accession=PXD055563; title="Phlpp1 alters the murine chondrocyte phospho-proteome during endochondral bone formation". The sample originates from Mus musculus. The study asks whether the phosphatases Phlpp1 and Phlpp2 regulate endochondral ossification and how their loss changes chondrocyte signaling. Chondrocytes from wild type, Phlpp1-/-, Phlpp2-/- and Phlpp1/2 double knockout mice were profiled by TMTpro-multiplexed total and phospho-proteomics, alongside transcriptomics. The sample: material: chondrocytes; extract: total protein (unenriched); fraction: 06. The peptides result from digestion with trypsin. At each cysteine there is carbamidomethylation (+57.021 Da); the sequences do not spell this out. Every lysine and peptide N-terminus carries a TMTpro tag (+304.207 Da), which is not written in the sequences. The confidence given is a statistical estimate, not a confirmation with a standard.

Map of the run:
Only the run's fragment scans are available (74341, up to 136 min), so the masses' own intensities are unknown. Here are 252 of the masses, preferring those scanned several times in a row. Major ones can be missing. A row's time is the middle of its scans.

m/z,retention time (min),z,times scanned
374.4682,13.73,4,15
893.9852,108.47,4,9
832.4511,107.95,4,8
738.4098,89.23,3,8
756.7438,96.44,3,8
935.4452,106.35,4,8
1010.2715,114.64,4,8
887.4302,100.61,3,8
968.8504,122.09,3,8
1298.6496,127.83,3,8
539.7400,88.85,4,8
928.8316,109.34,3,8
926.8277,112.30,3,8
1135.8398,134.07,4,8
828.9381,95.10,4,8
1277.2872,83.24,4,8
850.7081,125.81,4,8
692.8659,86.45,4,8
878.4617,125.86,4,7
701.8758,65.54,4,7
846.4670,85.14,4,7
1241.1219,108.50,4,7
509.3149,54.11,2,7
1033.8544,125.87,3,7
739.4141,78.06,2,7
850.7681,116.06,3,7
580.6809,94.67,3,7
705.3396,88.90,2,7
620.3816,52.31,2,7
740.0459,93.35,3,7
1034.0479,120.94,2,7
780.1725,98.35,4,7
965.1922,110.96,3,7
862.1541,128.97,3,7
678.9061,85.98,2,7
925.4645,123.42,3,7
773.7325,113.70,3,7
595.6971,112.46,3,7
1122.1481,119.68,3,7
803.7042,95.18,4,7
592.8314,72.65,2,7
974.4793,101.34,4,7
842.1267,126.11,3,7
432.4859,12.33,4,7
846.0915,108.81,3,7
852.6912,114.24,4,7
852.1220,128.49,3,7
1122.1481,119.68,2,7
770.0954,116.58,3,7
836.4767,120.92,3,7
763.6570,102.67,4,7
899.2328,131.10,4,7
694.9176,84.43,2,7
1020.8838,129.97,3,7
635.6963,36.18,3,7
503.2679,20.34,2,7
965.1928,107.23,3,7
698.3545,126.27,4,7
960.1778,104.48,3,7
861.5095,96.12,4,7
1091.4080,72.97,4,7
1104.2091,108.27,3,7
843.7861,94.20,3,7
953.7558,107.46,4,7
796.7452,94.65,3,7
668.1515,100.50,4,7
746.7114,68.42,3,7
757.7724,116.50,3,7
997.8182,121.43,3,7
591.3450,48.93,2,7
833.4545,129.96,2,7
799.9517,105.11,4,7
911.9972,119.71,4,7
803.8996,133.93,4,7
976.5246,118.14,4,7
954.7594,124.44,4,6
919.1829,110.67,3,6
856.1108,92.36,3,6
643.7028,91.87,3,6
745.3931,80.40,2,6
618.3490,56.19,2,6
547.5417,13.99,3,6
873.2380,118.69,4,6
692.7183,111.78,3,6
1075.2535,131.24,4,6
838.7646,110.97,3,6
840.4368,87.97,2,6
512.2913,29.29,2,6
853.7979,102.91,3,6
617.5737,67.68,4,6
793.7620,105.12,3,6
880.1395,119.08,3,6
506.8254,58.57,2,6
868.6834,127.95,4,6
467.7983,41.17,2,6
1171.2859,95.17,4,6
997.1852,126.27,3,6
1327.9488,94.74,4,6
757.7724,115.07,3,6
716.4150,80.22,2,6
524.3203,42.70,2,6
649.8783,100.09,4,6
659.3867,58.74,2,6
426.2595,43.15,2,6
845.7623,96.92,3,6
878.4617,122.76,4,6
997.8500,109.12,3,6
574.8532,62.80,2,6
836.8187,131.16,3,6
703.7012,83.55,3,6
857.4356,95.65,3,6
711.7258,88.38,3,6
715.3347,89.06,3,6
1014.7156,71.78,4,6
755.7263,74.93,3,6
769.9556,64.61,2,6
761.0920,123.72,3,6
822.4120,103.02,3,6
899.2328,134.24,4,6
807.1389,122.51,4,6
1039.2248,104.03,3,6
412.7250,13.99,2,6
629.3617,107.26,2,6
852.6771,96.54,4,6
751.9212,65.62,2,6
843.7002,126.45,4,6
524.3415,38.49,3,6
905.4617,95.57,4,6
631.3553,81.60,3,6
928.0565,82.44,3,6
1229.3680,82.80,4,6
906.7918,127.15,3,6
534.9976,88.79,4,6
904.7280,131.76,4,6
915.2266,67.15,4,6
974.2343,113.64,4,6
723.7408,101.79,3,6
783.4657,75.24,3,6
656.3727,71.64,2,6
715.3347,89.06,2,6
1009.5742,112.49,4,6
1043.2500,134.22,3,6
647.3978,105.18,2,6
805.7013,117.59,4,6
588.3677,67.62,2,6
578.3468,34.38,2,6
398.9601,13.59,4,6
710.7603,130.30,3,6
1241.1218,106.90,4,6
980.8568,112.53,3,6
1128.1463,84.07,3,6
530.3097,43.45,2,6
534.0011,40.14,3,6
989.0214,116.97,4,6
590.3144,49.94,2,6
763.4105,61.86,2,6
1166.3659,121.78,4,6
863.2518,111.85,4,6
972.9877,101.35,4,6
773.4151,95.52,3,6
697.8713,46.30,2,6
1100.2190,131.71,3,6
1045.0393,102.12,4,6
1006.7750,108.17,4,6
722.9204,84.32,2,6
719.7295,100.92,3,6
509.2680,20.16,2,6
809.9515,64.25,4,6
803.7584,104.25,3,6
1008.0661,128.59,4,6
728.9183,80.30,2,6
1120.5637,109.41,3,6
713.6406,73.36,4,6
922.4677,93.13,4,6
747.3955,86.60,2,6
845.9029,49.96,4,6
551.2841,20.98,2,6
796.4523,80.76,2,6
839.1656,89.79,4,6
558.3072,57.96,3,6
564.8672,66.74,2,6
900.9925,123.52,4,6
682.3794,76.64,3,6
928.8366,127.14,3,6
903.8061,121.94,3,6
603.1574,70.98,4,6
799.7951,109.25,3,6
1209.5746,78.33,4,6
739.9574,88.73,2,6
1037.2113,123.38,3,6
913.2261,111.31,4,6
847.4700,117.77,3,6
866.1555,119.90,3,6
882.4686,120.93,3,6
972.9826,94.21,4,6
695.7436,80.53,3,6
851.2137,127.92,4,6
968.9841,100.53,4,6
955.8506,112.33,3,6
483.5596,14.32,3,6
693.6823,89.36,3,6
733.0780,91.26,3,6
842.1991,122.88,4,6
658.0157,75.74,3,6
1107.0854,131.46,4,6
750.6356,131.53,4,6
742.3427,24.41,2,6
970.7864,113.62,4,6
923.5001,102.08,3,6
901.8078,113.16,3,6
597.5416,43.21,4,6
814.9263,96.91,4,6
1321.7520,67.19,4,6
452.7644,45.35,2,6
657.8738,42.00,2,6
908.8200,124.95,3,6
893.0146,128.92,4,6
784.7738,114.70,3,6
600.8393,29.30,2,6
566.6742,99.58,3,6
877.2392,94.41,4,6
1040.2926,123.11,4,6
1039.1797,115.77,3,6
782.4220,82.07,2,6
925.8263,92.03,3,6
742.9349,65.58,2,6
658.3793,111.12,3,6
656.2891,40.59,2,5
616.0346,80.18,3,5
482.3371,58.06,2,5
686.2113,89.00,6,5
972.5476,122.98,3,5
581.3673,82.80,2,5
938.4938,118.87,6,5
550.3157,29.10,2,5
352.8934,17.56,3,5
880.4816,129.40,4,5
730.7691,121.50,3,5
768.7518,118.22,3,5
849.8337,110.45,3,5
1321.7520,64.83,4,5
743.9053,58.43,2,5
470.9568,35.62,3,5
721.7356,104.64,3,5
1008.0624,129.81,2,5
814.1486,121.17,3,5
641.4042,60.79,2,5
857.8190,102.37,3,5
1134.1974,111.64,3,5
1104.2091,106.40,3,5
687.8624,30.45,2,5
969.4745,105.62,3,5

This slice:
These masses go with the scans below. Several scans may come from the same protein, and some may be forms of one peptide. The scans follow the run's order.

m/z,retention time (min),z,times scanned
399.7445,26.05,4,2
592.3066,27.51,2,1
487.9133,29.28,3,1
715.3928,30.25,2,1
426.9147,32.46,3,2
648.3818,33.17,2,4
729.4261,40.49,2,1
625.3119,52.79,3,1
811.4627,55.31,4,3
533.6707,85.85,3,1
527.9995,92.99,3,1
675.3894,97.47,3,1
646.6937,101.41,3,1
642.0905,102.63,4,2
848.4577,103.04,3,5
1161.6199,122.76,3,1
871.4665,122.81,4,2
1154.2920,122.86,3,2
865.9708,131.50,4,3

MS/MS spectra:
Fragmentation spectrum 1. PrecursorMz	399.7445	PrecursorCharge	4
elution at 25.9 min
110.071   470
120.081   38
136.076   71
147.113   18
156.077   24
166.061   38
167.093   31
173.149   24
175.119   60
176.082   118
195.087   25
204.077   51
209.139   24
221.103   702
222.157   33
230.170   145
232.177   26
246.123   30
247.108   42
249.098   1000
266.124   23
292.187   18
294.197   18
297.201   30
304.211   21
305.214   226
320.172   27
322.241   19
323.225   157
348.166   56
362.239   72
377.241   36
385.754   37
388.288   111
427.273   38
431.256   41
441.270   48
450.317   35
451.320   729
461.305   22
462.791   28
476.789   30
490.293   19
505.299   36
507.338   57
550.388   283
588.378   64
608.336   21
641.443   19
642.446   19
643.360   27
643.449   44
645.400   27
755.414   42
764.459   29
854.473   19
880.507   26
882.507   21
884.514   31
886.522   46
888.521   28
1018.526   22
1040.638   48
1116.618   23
Assigned peaks: no assignments
Top candidate: not identified

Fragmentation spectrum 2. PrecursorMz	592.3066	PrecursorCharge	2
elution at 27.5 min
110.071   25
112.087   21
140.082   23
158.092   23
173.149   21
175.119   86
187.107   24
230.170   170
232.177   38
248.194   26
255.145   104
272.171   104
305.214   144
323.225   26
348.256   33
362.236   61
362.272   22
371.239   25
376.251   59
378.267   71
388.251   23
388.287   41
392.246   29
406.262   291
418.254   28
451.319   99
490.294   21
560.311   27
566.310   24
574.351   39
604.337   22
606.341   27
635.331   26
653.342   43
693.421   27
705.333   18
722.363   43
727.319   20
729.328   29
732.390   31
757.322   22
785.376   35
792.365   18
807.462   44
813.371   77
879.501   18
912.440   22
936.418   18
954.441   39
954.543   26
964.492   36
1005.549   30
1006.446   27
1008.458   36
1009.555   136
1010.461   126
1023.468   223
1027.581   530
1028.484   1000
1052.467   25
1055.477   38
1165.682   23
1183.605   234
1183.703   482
Assigned peaks: 175.119 y1 +R, 272.171 y2 +P, 371.239 y3 +V, 705.333 y6 +SSC, 792.365 y7 +S, 392.246 b1 +S, 566.310 b3 +SS, 653.342 b4 +S, 813.371 b5 +C, 912.440 b6 +V, 158.092 y1-NH3, 255.145 y2-NH3, 635.331 b4-H2O, 785.376 a5, 1183.605 parent, 112.087 immonium R-NH3, 305.214 tag ion
Top candidate: SSSSCVPR - 90%

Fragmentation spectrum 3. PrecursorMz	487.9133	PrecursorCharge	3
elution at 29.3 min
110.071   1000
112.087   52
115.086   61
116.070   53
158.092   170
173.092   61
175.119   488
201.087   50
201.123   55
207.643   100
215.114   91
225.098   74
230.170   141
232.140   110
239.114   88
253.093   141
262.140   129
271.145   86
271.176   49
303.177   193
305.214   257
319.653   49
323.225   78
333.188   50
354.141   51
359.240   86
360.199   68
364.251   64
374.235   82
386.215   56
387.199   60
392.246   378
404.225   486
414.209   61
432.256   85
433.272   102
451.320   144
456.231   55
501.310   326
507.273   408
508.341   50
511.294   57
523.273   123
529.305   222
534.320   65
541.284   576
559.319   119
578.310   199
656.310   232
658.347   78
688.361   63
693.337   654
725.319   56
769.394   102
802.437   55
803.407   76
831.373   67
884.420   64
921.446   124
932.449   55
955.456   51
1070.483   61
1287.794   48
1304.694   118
Assigned peaks: 175.119 y1 +R, 232.140 y2 +G, 303.177 y3 +A, 404.225 y4 +T, 541.284 y5 +H, 271.145 y5^2+, 656.310 y6 +D, 769.394 y7 +I, 884.420 y8 +D, 955.456 y9 +A, 1070.483 y10 +D, 392.246 b1 +S, 507.273 b2 +D, 578.310 b3 +A, 693.337 b4 +D, 921.446 b6 +ID, 158.092 y1-NH3, 215.114 y2-NH3, 386.215 y4-H2O, 387.199 y4-NH3, 523.273 y5-H2O, 262.140 y5-H2O^2+, 319.653 y6-H2O^2+, 364.251 a1, 173.092 internal TA, 225.098 internal DH-CO, 239.114 internal HT, 253.093 internal DH, 354.141 internal DHT, 110.071 immonium H, 112.087 immonium R-NH3, 305.214 tag ion
Top candidate: SDADIDHTAGR - 99%
Probable second peptide in the scan: SHENEAEALR (3+), giving 359.240 y3, 529.305 b2, 559.319 y5, 658.347 b3, 688.361 y6

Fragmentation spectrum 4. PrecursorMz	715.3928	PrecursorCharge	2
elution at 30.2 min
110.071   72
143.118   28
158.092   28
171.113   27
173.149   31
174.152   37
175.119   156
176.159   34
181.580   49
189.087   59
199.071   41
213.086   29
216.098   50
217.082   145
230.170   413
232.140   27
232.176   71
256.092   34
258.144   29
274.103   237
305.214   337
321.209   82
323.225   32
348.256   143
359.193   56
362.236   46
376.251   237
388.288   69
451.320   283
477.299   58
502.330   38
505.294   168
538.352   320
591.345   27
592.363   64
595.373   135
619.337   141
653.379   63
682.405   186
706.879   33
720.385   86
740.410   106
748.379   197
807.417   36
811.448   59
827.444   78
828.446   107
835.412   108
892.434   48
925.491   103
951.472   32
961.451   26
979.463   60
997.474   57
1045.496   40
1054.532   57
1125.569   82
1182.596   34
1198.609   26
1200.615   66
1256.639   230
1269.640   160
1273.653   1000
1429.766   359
Assigned peaks: 451.320 y1 +K, 538.352 y2 +S, 595.373 y3 +G, 682.405 y4 +S, 811.448 y5 +E, 925.491 y6 +N, 1054.532 y7 +E, 376.251 b1 +A, 505.294 b2 +E, 619.337 b3 +N, 748.379 b4 +E, 835.412 b5 +S, 892.434 b6 +G, 979.463 b7 +S, 961.451 b7-H2O, 348.256 a1, 477.299 a2, 591.345 a3, 720.385 a4, 807.417 a5, 951.472 a7, 706.879 parent-NH3^2+, 256.092 internal ESG-H2O, 274.103 internal ESG, 305.214 tag ion
Top candidate: AENESGSK - 99%

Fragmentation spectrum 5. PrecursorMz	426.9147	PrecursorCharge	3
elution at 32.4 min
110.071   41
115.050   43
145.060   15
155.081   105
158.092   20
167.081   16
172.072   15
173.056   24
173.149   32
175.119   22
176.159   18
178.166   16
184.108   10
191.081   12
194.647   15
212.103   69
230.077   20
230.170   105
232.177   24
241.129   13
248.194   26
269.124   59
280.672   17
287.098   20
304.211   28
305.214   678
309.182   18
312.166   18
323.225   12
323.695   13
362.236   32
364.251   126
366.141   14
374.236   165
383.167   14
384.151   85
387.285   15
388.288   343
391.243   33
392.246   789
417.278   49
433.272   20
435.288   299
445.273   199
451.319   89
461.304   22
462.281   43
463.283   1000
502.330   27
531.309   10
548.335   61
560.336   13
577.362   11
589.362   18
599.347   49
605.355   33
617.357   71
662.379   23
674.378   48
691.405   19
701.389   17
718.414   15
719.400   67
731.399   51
Assigned peaks: 451.319 y1 +K, 548.335 y2 +N(-nh3), 605.355 y3 +G, 662.379 y4 +G, 719.400 y5 +G, 392.246 b1 +S, 463.283 b2 +A, 560.336 b3 +P, 617.357 b4 +G, 674.378 b5 +G, 731.399 b6 +G, 531.309 y2-NH3, 445.273 b2-H2O, 599.347 b4-H2O, 364.251 a1, 435.288 a2, 589.362 a4, 115.050 internal GG, 155.081 internal PG, 172.072 internal GGG, 212.103 internal PGG, 269.124 internal PGGG, 366.141 internal PGGGN(-nh3), 305.214 tag ion
Top candidate: SAPGGGN(-nh3)K - 90%

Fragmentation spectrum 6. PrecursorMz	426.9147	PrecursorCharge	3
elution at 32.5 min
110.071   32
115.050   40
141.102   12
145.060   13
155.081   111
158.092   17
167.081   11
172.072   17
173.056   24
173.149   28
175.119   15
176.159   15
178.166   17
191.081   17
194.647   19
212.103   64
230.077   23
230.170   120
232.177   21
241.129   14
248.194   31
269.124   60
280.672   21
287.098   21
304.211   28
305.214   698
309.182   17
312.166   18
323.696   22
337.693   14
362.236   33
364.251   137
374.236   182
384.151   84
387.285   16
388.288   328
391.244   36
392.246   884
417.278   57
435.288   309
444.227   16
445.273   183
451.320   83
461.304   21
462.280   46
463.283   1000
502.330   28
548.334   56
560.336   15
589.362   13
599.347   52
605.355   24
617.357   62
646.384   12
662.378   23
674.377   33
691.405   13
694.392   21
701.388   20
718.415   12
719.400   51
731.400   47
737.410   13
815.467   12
Same precursor as scan 5 and at about the same time. Shared peaks include scan 5's b4, b5, b6, y1, y2, y3, y4 and y5.
Assigned peaks: 451.320 y1 +K, 548.334 y2 +N(-nh3), 605.355 y3 +G, 662.378 y4 +G, 719.400 y5 +G, 392.246 b1 +S, 463.283 b2 +A, 560.336 b3 +P, 617.357 b4 +G, 674.377 b5 +G, 731.400 b6 +G, 445.273 b2-H2O, 599.347 b4-H2O, 364.251 a1, 435.288 a2, 589.362 a4, 646.384 a5, 115.050 internal GG, 155.081 internal PG, 172.072 internal GGG, 212.103 internal PGG, 269.124 internal PGGG, 305.214 tag ion
Top candidate: SAPGGGN(-nh3)K - 90%

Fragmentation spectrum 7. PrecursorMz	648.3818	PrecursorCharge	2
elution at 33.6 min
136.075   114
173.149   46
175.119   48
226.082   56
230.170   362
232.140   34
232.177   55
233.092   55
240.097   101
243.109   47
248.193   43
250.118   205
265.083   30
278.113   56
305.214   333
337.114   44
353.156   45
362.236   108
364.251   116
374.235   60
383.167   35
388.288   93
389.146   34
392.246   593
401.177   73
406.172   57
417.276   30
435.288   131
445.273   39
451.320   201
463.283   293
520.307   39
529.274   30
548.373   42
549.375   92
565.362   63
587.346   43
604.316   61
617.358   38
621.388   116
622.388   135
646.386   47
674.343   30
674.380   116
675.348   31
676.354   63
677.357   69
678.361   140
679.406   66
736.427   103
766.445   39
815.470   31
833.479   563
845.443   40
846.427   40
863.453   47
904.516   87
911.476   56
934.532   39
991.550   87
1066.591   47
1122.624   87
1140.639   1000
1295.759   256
Compared with scan 5, the neutral mass is about 17.03 Da heavier. Shared peaks include scan 5's b1, b2, b4, b5 and y1. Shifted by that mass: that scan's y2 to 565.362, y3 to 622.388, y4 to 679.406, y5 to 736.427.
Assigned peaks: 451.320 y1 +K, 565.362 y2 +N, 622.388 y3 +G, 679.406 y4 +G, 736.427 y5 +G, 833.479 y6 +P, 904.516 y7 +A, 392.246 b1 +S, 463.283 b2 +A, 617.358 b4 +PG, 674.380 b5 +G, 845.443 b7 +GN, 445.273 b2-H2O, 364.251 a1, 435.288 a2, 646.386 a5, 1295.759 parent, 383.167 internal PGGGN, 305.214 tag ion
Top candidate: SAPGGGNK - 99%

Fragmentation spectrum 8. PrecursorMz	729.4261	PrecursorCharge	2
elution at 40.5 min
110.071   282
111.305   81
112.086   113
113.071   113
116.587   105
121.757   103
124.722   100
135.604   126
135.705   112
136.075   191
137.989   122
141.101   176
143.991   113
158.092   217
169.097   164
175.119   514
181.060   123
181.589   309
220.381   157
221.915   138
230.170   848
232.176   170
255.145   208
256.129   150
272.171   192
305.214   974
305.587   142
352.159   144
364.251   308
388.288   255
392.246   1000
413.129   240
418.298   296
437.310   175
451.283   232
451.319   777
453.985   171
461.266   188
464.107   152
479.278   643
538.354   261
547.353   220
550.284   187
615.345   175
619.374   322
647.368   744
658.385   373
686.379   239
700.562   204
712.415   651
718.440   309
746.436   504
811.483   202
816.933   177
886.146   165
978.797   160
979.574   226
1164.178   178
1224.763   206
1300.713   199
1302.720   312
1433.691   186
Assigned peaks: 451.319 y1 +K, 538.354 y2 +S, 712.415 y4 +SS, 811.483 y5 +V, 979.574 y7 +PA, 392.246 b1 +S, 479.278 b2 +S, 647.368 b4 +PA, 746.436 b5 +V, 461.266 b2-H2O, 364.251 a1, 451.283 a2, 619.374 a4, 718.440 a5, 256.129 internal SPA, 305.214 tag ion
Top candidate: SSPAVSSSK - 99%

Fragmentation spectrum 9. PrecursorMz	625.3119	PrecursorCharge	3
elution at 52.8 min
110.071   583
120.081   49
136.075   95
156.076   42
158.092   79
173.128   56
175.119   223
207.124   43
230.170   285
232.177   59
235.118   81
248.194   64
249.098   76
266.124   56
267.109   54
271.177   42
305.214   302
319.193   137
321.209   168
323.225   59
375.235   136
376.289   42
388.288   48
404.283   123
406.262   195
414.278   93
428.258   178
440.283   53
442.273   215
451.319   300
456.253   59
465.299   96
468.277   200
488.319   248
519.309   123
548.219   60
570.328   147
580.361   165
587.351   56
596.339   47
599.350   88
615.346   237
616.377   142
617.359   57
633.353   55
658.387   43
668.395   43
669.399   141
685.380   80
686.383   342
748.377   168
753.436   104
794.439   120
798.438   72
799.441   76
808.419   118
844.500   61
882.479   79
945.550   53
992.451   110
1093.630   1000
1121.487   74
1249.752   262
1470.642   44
Assigned peaks: 175.119 y1 +R, 375.235 y3 +SL, 488.319 y4 +L, 616.377 y5 +Q, 753.436 y6 +H, 882.479 y7 +E, 1470.642 y12, 404.283 b1 +V, 519.309 b2 +D, 633.353 b3 +N, 748.377 b4 +D, 992.451 b6 +EN(deam), 1121.487 b7 +E, 158.092 y1-NH3, 271.177 y2-NH3, 599.350 y5-NH3, 615.346 b3-H2O, 376.289 a1, 110.071 immonium H, 305.214 tag ion
Top candidate: VDNDEN(deam)EHQLSLR - 98%

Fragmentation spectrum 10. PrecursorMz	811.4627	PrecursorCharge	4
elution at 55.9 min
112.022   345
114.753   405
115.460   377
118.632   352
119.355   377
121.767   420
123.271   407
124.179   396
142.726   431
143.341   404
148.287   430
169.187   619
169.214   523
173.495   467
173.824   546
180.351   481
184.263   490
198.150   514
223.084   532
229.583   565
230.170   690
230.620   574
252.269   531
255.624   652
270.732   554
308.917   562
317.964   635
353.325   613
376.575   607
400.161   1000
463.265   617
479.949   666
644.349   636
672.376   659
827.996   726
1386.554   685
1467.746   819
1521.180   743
Assigned peaks: no assignments
Top candidate: no confident match

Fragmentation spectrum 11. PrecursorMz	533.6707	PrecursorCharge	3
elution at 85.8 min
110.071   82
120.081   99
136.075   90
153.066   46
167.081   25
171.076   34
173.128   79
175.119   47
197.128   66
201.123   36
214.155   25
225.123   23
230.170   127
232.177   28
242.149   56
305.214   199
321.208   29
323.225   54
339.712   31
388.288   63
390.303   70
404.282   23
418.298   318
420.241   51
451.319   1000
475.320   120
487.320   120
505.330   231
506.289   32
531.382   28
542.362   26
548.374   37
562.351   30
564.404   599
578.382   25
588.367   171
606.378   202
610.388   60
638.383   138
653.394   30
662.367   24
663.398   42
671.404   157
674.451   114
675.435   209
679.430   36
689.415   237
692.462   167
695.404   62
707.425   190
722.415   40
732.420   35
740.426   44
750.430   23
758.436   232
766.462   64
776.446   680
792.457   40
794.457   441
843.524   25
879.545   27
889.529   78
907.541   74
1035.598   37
Assigned peaks: 451.319 y1 +K, 564.404 y2 +L, 692.462 y3 +Q, 418.298 b1 +L, 505.330 b2 +S, 606.378 b3 +T, 707.425 b4 +T, 794.457 b5 +S, 907.541 b6 +L, 1035.598 b7 +Q, 674.451 y3-H2O, 675.435 y3-NH3, 487.320 b2-H2O, 588.367 b3-H2O, 689.415 b4-H2O, 776.446 b5-H2O, 889.529 b6-H2O, 390.303 a1, 578.382 a3, 679.430 a4, 766.462 a5, 879.545 a6, 173.128 internal SL-CO, 201.123 internal SL, 214.155 internal LQ-CO, 242.149 internal LQ, 305.214 tag ion
Top candidate: LSTTSLQLK - 99%

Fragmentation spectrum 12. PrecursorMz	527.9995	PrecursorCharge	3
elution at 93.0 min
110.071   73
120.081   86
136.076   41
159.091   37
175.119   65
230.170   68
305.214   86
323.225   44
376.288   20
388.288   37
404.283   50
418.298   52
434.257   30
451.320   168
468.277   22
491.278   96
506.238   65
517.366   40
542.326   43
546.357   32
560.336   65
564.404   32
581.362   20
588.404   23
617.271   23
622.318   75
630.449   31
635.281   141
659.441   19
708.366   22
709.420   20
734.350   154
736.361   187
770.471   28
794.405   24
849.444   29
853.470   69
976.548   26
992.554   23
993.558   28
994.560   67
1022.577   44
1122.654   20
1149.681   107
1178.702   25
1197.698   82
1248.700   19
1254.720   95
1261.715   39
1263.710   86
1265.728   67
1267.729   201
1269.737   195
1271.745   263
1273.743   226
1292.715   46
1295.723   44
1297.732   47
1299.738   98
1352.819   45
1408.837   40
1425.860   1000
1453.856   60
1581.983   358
Assigned peaks: 451.320 y1 +K, 853.470 y5, 1178.702 y8 +LLV, 404.283 b1 +V, 517.366 b2 +L, 630.449 b3 +L, 376.288 a1, 1581.983 parent, 305.214 tag ion
Top candidate: VLLVPGPEK with a sodium ion in place of a proton (+21.982 Da) (unlocalised) - 40%; alternatively other - 60%

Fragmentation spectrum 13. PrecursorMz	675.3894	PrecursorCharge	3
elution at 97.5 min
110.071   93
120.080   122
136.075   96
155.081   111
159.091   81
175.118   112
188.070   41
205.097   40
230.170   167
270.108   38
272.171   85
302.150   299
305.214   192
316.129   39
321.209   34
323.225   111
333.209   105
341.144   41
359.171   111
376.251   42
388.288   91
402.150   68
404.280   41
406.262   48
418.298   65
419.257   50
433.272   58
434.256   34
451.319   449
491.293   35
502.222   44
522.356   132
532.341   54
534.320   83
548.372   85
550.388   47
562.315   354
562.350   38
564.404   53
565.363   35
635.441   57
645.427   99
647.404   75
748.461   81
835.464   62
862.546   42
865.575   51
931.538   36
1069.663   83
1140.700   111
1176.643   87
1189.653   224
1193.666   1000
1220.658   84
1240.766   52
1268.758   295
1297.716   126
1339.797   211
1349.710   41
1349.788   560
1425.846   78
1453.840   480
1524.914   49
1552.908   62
Assigned peaks: 205.097 y1 +W, 302.150 y2 +P, 359.171 y3 +G, 865.575 b2 +KQ, 1069.663 b4 +FG, 1140.700 b5 +A, 1268.758 b6 +Q, 1339.797 b7 +A, 1453.840 b8 +N, 1552.908 b9 +V, 1240.766 a6, 1425.846 a8, 1524.914 a9, 120.080 immonium F, 159.091 immonium W, 305.214 tag ion
Top candidate: KQFGAQANVIGPW - 95%

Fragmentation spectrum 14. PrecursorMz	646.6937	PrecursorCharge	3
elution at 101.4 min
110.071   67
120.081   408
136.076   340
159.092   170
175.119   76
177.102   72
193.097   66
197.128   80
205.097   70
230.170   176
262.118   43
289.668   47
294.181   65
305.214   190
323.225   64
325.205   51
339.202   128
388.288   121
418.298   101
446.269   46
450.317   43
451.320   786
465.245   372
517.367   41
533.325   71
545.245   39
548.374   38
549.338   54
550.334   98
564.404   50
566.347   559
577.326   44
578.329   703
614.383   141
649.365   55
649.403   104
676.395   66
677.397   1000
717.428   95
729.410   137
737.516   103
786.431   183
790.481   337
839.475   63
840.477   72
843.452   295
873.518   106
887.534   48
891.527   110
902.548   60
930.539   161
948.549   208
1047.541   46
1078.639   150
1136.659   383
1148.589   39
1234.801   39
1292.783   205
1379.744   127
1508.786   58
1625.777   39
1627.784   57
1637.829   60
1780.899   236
Assigned peaks: 451.320 y1 +K, 566.347 y2 +D, 729.410 y3 +Y, 786.431 y4 +G, 843.452 y5 +G, 1047.541 y7 +GF, 1148.589 y8 +T, 465.245 b1 +C, 578.329 b2 +L, 677.397 b3 +V, 790.481 b4 +L, 891.527 b5 +T, 948.549 b6 +G, 873.518 b5-H2O, 930.539 b6-H2O, 550.334 a2, 649.403 a3, 177.102 internal GF-CO, 205.097 internal GF, 262.118 internal GFG, 120.081 immonium F, 136.076 immonium Y, 305.214 tag ion
Top candidate: CLVLTGFGGYDK - 99%

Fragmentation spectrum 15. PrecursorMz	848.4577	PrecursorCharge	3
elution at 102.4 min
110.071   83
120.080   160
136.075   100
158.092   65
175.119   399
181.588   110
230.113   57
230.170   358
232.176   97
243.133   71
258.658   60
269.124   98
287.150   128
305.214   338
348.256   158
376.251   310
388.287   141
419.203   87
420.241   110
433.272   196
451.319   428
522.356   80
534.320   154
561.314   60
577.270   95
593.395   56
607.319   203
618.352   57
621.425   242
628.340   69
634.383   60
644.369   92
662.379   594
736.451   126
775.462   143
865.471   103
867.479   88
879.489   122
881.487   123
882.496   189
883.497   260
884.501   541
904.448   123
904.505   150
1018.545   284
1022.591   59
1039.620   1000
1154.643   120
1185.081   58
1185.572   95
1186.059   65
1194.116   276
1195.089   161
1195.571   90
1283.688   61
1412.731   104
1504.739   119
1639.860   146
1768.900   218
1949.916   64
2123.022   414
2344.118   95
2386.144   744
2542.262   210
Assigned peaks: 451.319 y1 +K, 621.425 y3 +GL, 736.451 y4 +D, 1039.620 y6 +FR, 1154.643 y7 +D, 1283.688 y8 +E, 1412.731 y9 +E, 1639.860 y11 +NI, 1768.900 y12 +E, 376.251 b1 +A, 433.272 b2 +G, 534.320 b3 +T, 662.379 b4 +Q, 775.462 b5 +I, 904.505 b6 +E, 1018.545 b7 +N, 1504.739 b11, 1022.591 y6-NH3, 644.369 b4-H2O, 348.256 a1, 634.383 a4, 230.113 internal TQ, 243.133 internal IE, 419.203 internal DFR, 120.080 immonium F, 305.214 tag ion
Top candidate: AGTQIENIEEDFRDGLK - 99%

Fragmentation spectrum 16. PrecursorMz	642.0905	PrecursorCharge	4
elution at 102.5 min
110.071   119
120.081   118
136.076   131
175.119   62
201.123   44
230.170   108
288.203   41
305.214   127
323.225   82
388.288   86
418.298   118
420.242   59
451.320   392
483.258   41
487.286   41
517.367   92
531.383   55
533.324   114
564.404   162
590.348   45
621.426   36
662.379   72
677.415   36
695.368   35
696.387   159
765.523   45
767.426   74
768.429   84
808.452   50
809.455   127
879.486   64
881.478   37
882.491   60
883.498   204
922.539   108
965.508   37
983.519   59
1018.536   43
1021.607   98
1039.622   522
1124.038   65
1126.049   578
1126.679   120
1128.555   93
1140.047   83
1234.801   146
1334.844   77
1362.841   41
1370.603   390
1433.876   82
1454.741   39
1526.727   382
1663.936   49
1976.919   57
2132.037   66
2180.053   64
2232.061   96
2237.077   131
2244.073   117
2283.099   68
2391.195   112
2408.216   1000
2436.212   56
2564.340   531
Assigned peaks: 451.320 y1 +K, 564.404 y2 +L, 621.426 y3 +G, 1039.622 y6 +FRD, 662.379 b4, 1526.727 b11, 1021.607 y6-H2O, 120.081 immonium F, 305.214 tag ion
Top candidate: AGTQIENIEEDFRDGLK plus a sodium ion in place of a proton (+21.982 Da), site not determined - 40%; alternatively other - 60%

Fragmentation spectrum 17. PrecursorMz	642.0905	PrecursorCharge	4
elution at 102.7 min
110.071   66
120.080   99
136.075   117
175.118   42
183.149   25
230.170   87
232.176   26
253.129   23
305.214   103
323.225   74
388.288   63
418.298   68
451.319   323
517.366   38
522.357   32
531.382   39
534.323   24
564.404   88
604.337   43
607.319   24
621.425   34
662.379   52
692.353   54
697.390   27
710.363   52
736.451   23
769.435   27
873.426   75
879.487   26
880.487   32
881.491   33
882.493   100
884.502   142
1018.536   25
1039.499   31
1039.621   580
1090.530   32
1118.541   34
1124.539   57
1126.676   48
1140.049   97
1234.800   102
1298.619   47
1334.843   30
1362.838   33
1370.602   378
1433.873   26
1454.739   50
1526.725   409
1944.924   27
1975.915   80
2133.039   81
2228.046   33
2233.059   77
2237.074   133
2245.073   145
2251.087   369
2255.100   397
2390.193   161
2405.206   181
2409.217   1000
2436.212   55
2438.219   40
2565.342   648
Against scan 15, the neutral mass is about 21.98 Da heavier. Shared peaks include that scan's b3, b4, y1, y3, y4 and y6. Shifted by that mass: that scan's b11 to 1526.725.
Assigned peaks: 451.319 y1 +K, 564.404 y2 +L, 621.425 y3 +G, 736.451 y4 +D, 1039.621 y6 +FR, 534.323 b3 +AGT, 662.379 b4 +Q, 1526.725 b11, 1944.924 b14 +FRD, 2565.342 parent, 120.080 immonium F, 305.214 tag ion
Top candidate: AGTQIENIEEDFRDGLK with a sodium ion in place of a proton (+21.982 Da) (unlocalised) - 90%

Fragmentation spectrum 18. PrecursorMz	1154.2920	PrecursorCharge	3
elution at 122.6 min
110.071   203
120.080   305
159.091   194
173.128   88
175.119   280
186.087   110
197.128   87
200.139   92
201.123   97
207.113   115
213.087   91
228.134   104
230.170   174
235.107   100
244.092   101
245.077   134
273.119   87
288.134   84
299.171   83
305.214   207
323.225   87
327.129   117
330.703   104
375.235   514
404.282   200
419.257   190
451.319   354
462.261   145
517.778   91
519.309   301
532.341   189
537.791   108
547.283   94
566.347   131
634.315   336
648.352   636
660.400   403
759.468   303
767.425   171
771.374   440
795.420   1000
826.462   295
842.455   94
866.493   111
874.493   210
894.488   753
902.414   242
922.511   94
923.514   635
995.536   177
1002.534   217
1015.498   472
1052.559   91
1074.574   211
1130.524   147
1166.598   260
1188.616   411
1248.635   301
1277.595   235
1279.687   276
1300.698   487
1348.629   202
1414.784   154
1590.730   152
Assigned peaks: 451.319 y1 +K, 566.347 y2 +D, 826.462 y4 +PY, 923.514 y5 +P, 462.261 y5^2+, 419.257 b1 +N, 532.341 b2 +I, 660.400 b3 +Q, 759.468 b4 +V, 874.493 b5 +D, 1074.574 b7 +EA, 1188.616 b8 +N, 1414.784 b10 +LL, 299.171 internal ANL, 327.129 internal PDN, 159.091 immonium W, 305.214 tag ion
Top candidate: NIQVDEANLLTWQGLIVPDNPPYDK - 99%
Probable second peptide in the scan: VDEFVTGNLSFDQINQAFDLMHSGDSIR (3+), giving 175.119 y1, 375.235 y3, 519.309 b2, 547.283 y5, 634.315 y6, 648.352 b3, 771.374 y7, 795.420 b4, 894.488 b5, 902.414 y8, 995.536 b6, 1015.498 y9, 1052.559 b7, 1130.524 y10, 1166.598 b8, 1277.595 y11, 1279.687 b9, 1348.629 y12, 1590.730 y14

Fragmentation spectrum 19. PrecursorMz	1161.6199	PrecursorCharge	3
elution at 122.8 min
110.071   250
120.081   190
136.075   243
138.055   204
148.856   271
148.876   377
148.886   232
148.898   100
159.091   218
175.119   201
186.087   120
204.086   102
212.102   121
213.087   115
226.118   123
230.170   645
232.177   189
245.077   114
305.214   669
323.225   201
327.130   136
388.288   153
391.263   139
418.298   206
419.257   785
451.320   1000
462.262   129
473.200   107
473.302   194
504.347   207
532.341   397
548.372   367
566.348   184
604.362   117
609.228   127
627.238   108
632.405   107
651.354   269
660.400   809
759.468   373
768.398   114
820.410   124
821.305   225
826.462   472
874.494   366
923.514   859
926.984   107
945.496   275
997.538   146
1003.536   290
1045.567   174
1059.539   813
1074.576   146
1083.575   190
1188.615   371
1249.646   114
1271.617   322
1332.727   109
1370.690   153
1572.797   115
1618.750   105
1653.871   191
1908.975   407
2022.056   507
Against scan 18, the neutral mass is about 21.98 Da heavier. Shared peaks include scan 18's b5, b7, b8, y1, y2, y4, y5 and y5^2+.
Assigned peaks: 451.320 y1 +K, 566.348 y2 +D, 826.462 y4 +PY, 923.514 y5 +P, 462.262 y5^2+, 1271.617 y8 +PD(na)N, 1370.690 y9 +V, 1653.871 y12 +GLI, 419.257 b1 +N, 532.341 b2 +I, 660.400 b3 +Q, 759.468 b4 +V, 874.494 b5 +D, 1003.536 b6 +E, 1074.576 b7 +A, 1188.615 b8 +N, 391.263 a1, 504.347 a2, 632.405 a3, 186.087 internal AN, 212.102 internal NP, 245.077 internal DE, 473.200 internal PPYD, 136.075 immonium Y, 159.091 immonium W, 305.214 tag ion
Top candidate: NIQVDEANLLTWQGLIVPDNPPYDK with a sodium ion in place of a proton (+21.982 Da) (unlocalised) - 90%

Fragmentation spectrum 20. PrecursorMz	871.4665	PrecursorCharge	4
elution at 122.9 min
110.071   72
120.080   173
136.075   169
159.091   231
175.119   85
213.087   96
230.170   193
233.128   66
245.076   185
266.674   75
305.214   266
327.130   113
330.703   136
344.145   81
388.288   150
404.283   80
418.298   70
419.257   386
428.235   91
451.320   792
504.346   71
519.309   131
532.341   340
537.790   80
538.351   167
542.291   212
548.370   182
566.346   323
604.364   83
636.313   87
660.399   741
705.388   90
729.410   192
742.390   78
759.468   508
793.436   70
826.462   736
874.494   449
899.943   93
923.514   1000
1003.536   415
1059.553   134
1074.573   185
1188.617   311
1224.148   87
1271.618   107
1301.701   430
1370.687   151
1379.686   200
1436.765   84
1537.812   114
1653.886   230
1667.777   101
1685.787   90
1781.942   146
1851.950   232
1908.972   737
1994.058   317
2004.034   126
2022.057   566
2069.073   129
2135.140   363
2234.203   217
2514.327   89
Same neutral mass as scan 19, in a different charge state and at about the same time. Shared peaks include that scan's b8, y1, y2, y4, y5, y8, y9 and y12.
Assigned peaks: 451.320 y1 +K, 566.346 y2 +D, 729.410 y3 +Y, 826.462 y4 +P, 923.514 y5 +P, 1271.618 y8 +PD(na)N, 636.313 y8^2+, 1370.687 y9 +V, 742.390 y10^2+ +I, 1653.886 y12 +GL, 1781.942 y13 +Q, 2069.073 y15 +TW, 419.257 b1 +N, 532.341 b2 +I, 660.399 b3 +Q, 759.468 b4 +V, 874.494 b5 +D, 1003.536 b6 +E, 1074.573 b7 +A, 1188.617 b8 +N, 1301.701 b9 +L, 504.346 a2, 245.076 internal DE, 344.145 internal VDE, 136.075 immonium Y, 159.091 immonium W, 305.214 tag ion
Top candidate: NIQVDEANLLTWQGLIVPDNPPYDK + a sodium ion in place of a proton (+21.982 Da) (site open) - 90%

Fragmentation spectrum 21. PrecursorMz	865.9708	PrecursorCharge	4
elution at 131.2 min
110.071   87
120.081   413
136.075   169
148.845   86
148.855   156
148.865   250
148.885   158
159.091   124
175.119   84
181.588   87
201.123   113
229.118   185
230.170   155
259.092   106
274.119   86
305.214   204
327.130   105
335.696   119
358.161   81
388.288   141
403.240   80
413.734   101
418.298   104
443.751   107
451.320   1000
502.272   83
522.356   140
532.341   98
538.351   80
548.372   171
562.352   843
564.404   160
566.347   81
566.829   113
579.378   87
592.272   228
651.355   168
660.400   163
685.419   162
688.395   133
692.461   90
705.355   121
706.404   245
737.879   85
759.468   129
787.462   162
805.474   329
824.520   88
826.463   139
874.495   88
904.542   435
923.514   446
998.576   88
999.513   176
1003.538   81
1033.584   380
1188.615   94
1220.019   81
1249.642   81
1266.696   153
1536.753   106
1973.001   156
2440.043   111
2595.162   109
Same neutral mass as scan 18, in a different charge state, but 9 min later. The peaks in common include that scan's b3, b4, b5, b8, y1, y2, y4 and y5.
Assigned peaks: 451.320 y1 +K, 566.347 y2 +D, 826.463 y4 +PY, 413.734 y4^2+, 923.514 y5 +P, 1249.642 y8 +PDN, 532.341 b2 +NI, 660.400 b3 +Q, 759.468 b4 +V, 874.495 b5 +D, 1003.538 b6 +E, 1188.615 b8 +AN, 327.130 internal PDN, 136.075 immonium Y, 159.091 immonium W, 305.214 tag ion
Top candidate: NIQVDEANLLTWQGLIVPDNPPYDK - 90%

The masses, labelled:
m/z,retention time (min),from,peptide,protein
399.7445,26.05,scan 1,unlabelled,-
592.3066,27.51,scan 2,SSSSCVPR,Pacs1
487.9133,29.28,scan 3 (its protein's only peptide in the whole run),SDADIDHTAGR,Dnajc15 (rests on one peptide)
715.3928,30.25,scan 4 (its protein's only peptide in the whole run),AENESGSK,Usp33 (rests on one peptide)
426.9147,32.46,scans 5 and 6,SAPGGGN(-nh3)K,Npm1
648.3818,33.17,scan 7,SAPGGGNK,Npm1
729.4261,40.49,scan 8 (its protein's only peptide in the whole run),SSPAVSSSK,Dennd4c (rests on one peptide)
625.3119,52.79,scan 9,VDNDEN(deam)EHQLSLR,Npm1
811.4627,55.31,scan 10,unlabelled,-
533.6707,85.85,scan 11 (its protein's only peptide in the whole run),LSTTSLQLK,Polr1f (rests on one peptide)
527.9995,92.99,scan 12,"VLLVPGPEK plus a sodium ion in place of a proton (+21.982 Da), site not determined (only a guess)","Vat1, if the peptide is right"
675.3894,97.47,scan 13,KQFGAQANVIGPW,Actn1
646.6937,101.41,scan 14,CLVLTGFGGYDK,Vat1
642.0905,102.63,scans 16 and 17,AGTQIENIEEDFRDGLK with a sodium ion in place of a proton (+21.982 Da) (unlocalised),Actn1
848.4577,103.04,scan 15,AGTQIENIEEDFRDGLK,Actn1
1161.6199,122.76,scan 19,NIQVDEANLLTWQGLIVPDNPPYDK + a sodium ion in place of a proton (+21.982 Da) (site open),Ube2l3
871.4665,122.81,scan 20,"NIQVDEANLLTWQGLIVPDNPPYDK, carrying a sodium ion in place of a proton (+21.982 Da) at an undetermined site",Ube2l3
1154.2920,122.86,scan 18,NIQVDEANLLTWQGLIVPDNPPYDK,Ube2l3
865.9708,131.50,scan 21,NIQVDEANLLTWQGLIVPDNPPYDK,Ube2l3

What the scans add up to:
- Scans 5, 6, 7 and 9: 2 peptides of Nucleophosmin (Npm1, Q61937). These scans cover residues 33-45 and 143-150 of its 292 residues.
- Scans 13, 15 and 17: 2 peptides of Alpha-actinin-1 (Actn1, Q7TPR4). These scans cover residues 48-64 and 633-645 of its 892 residues. Scan 16 may belong here too.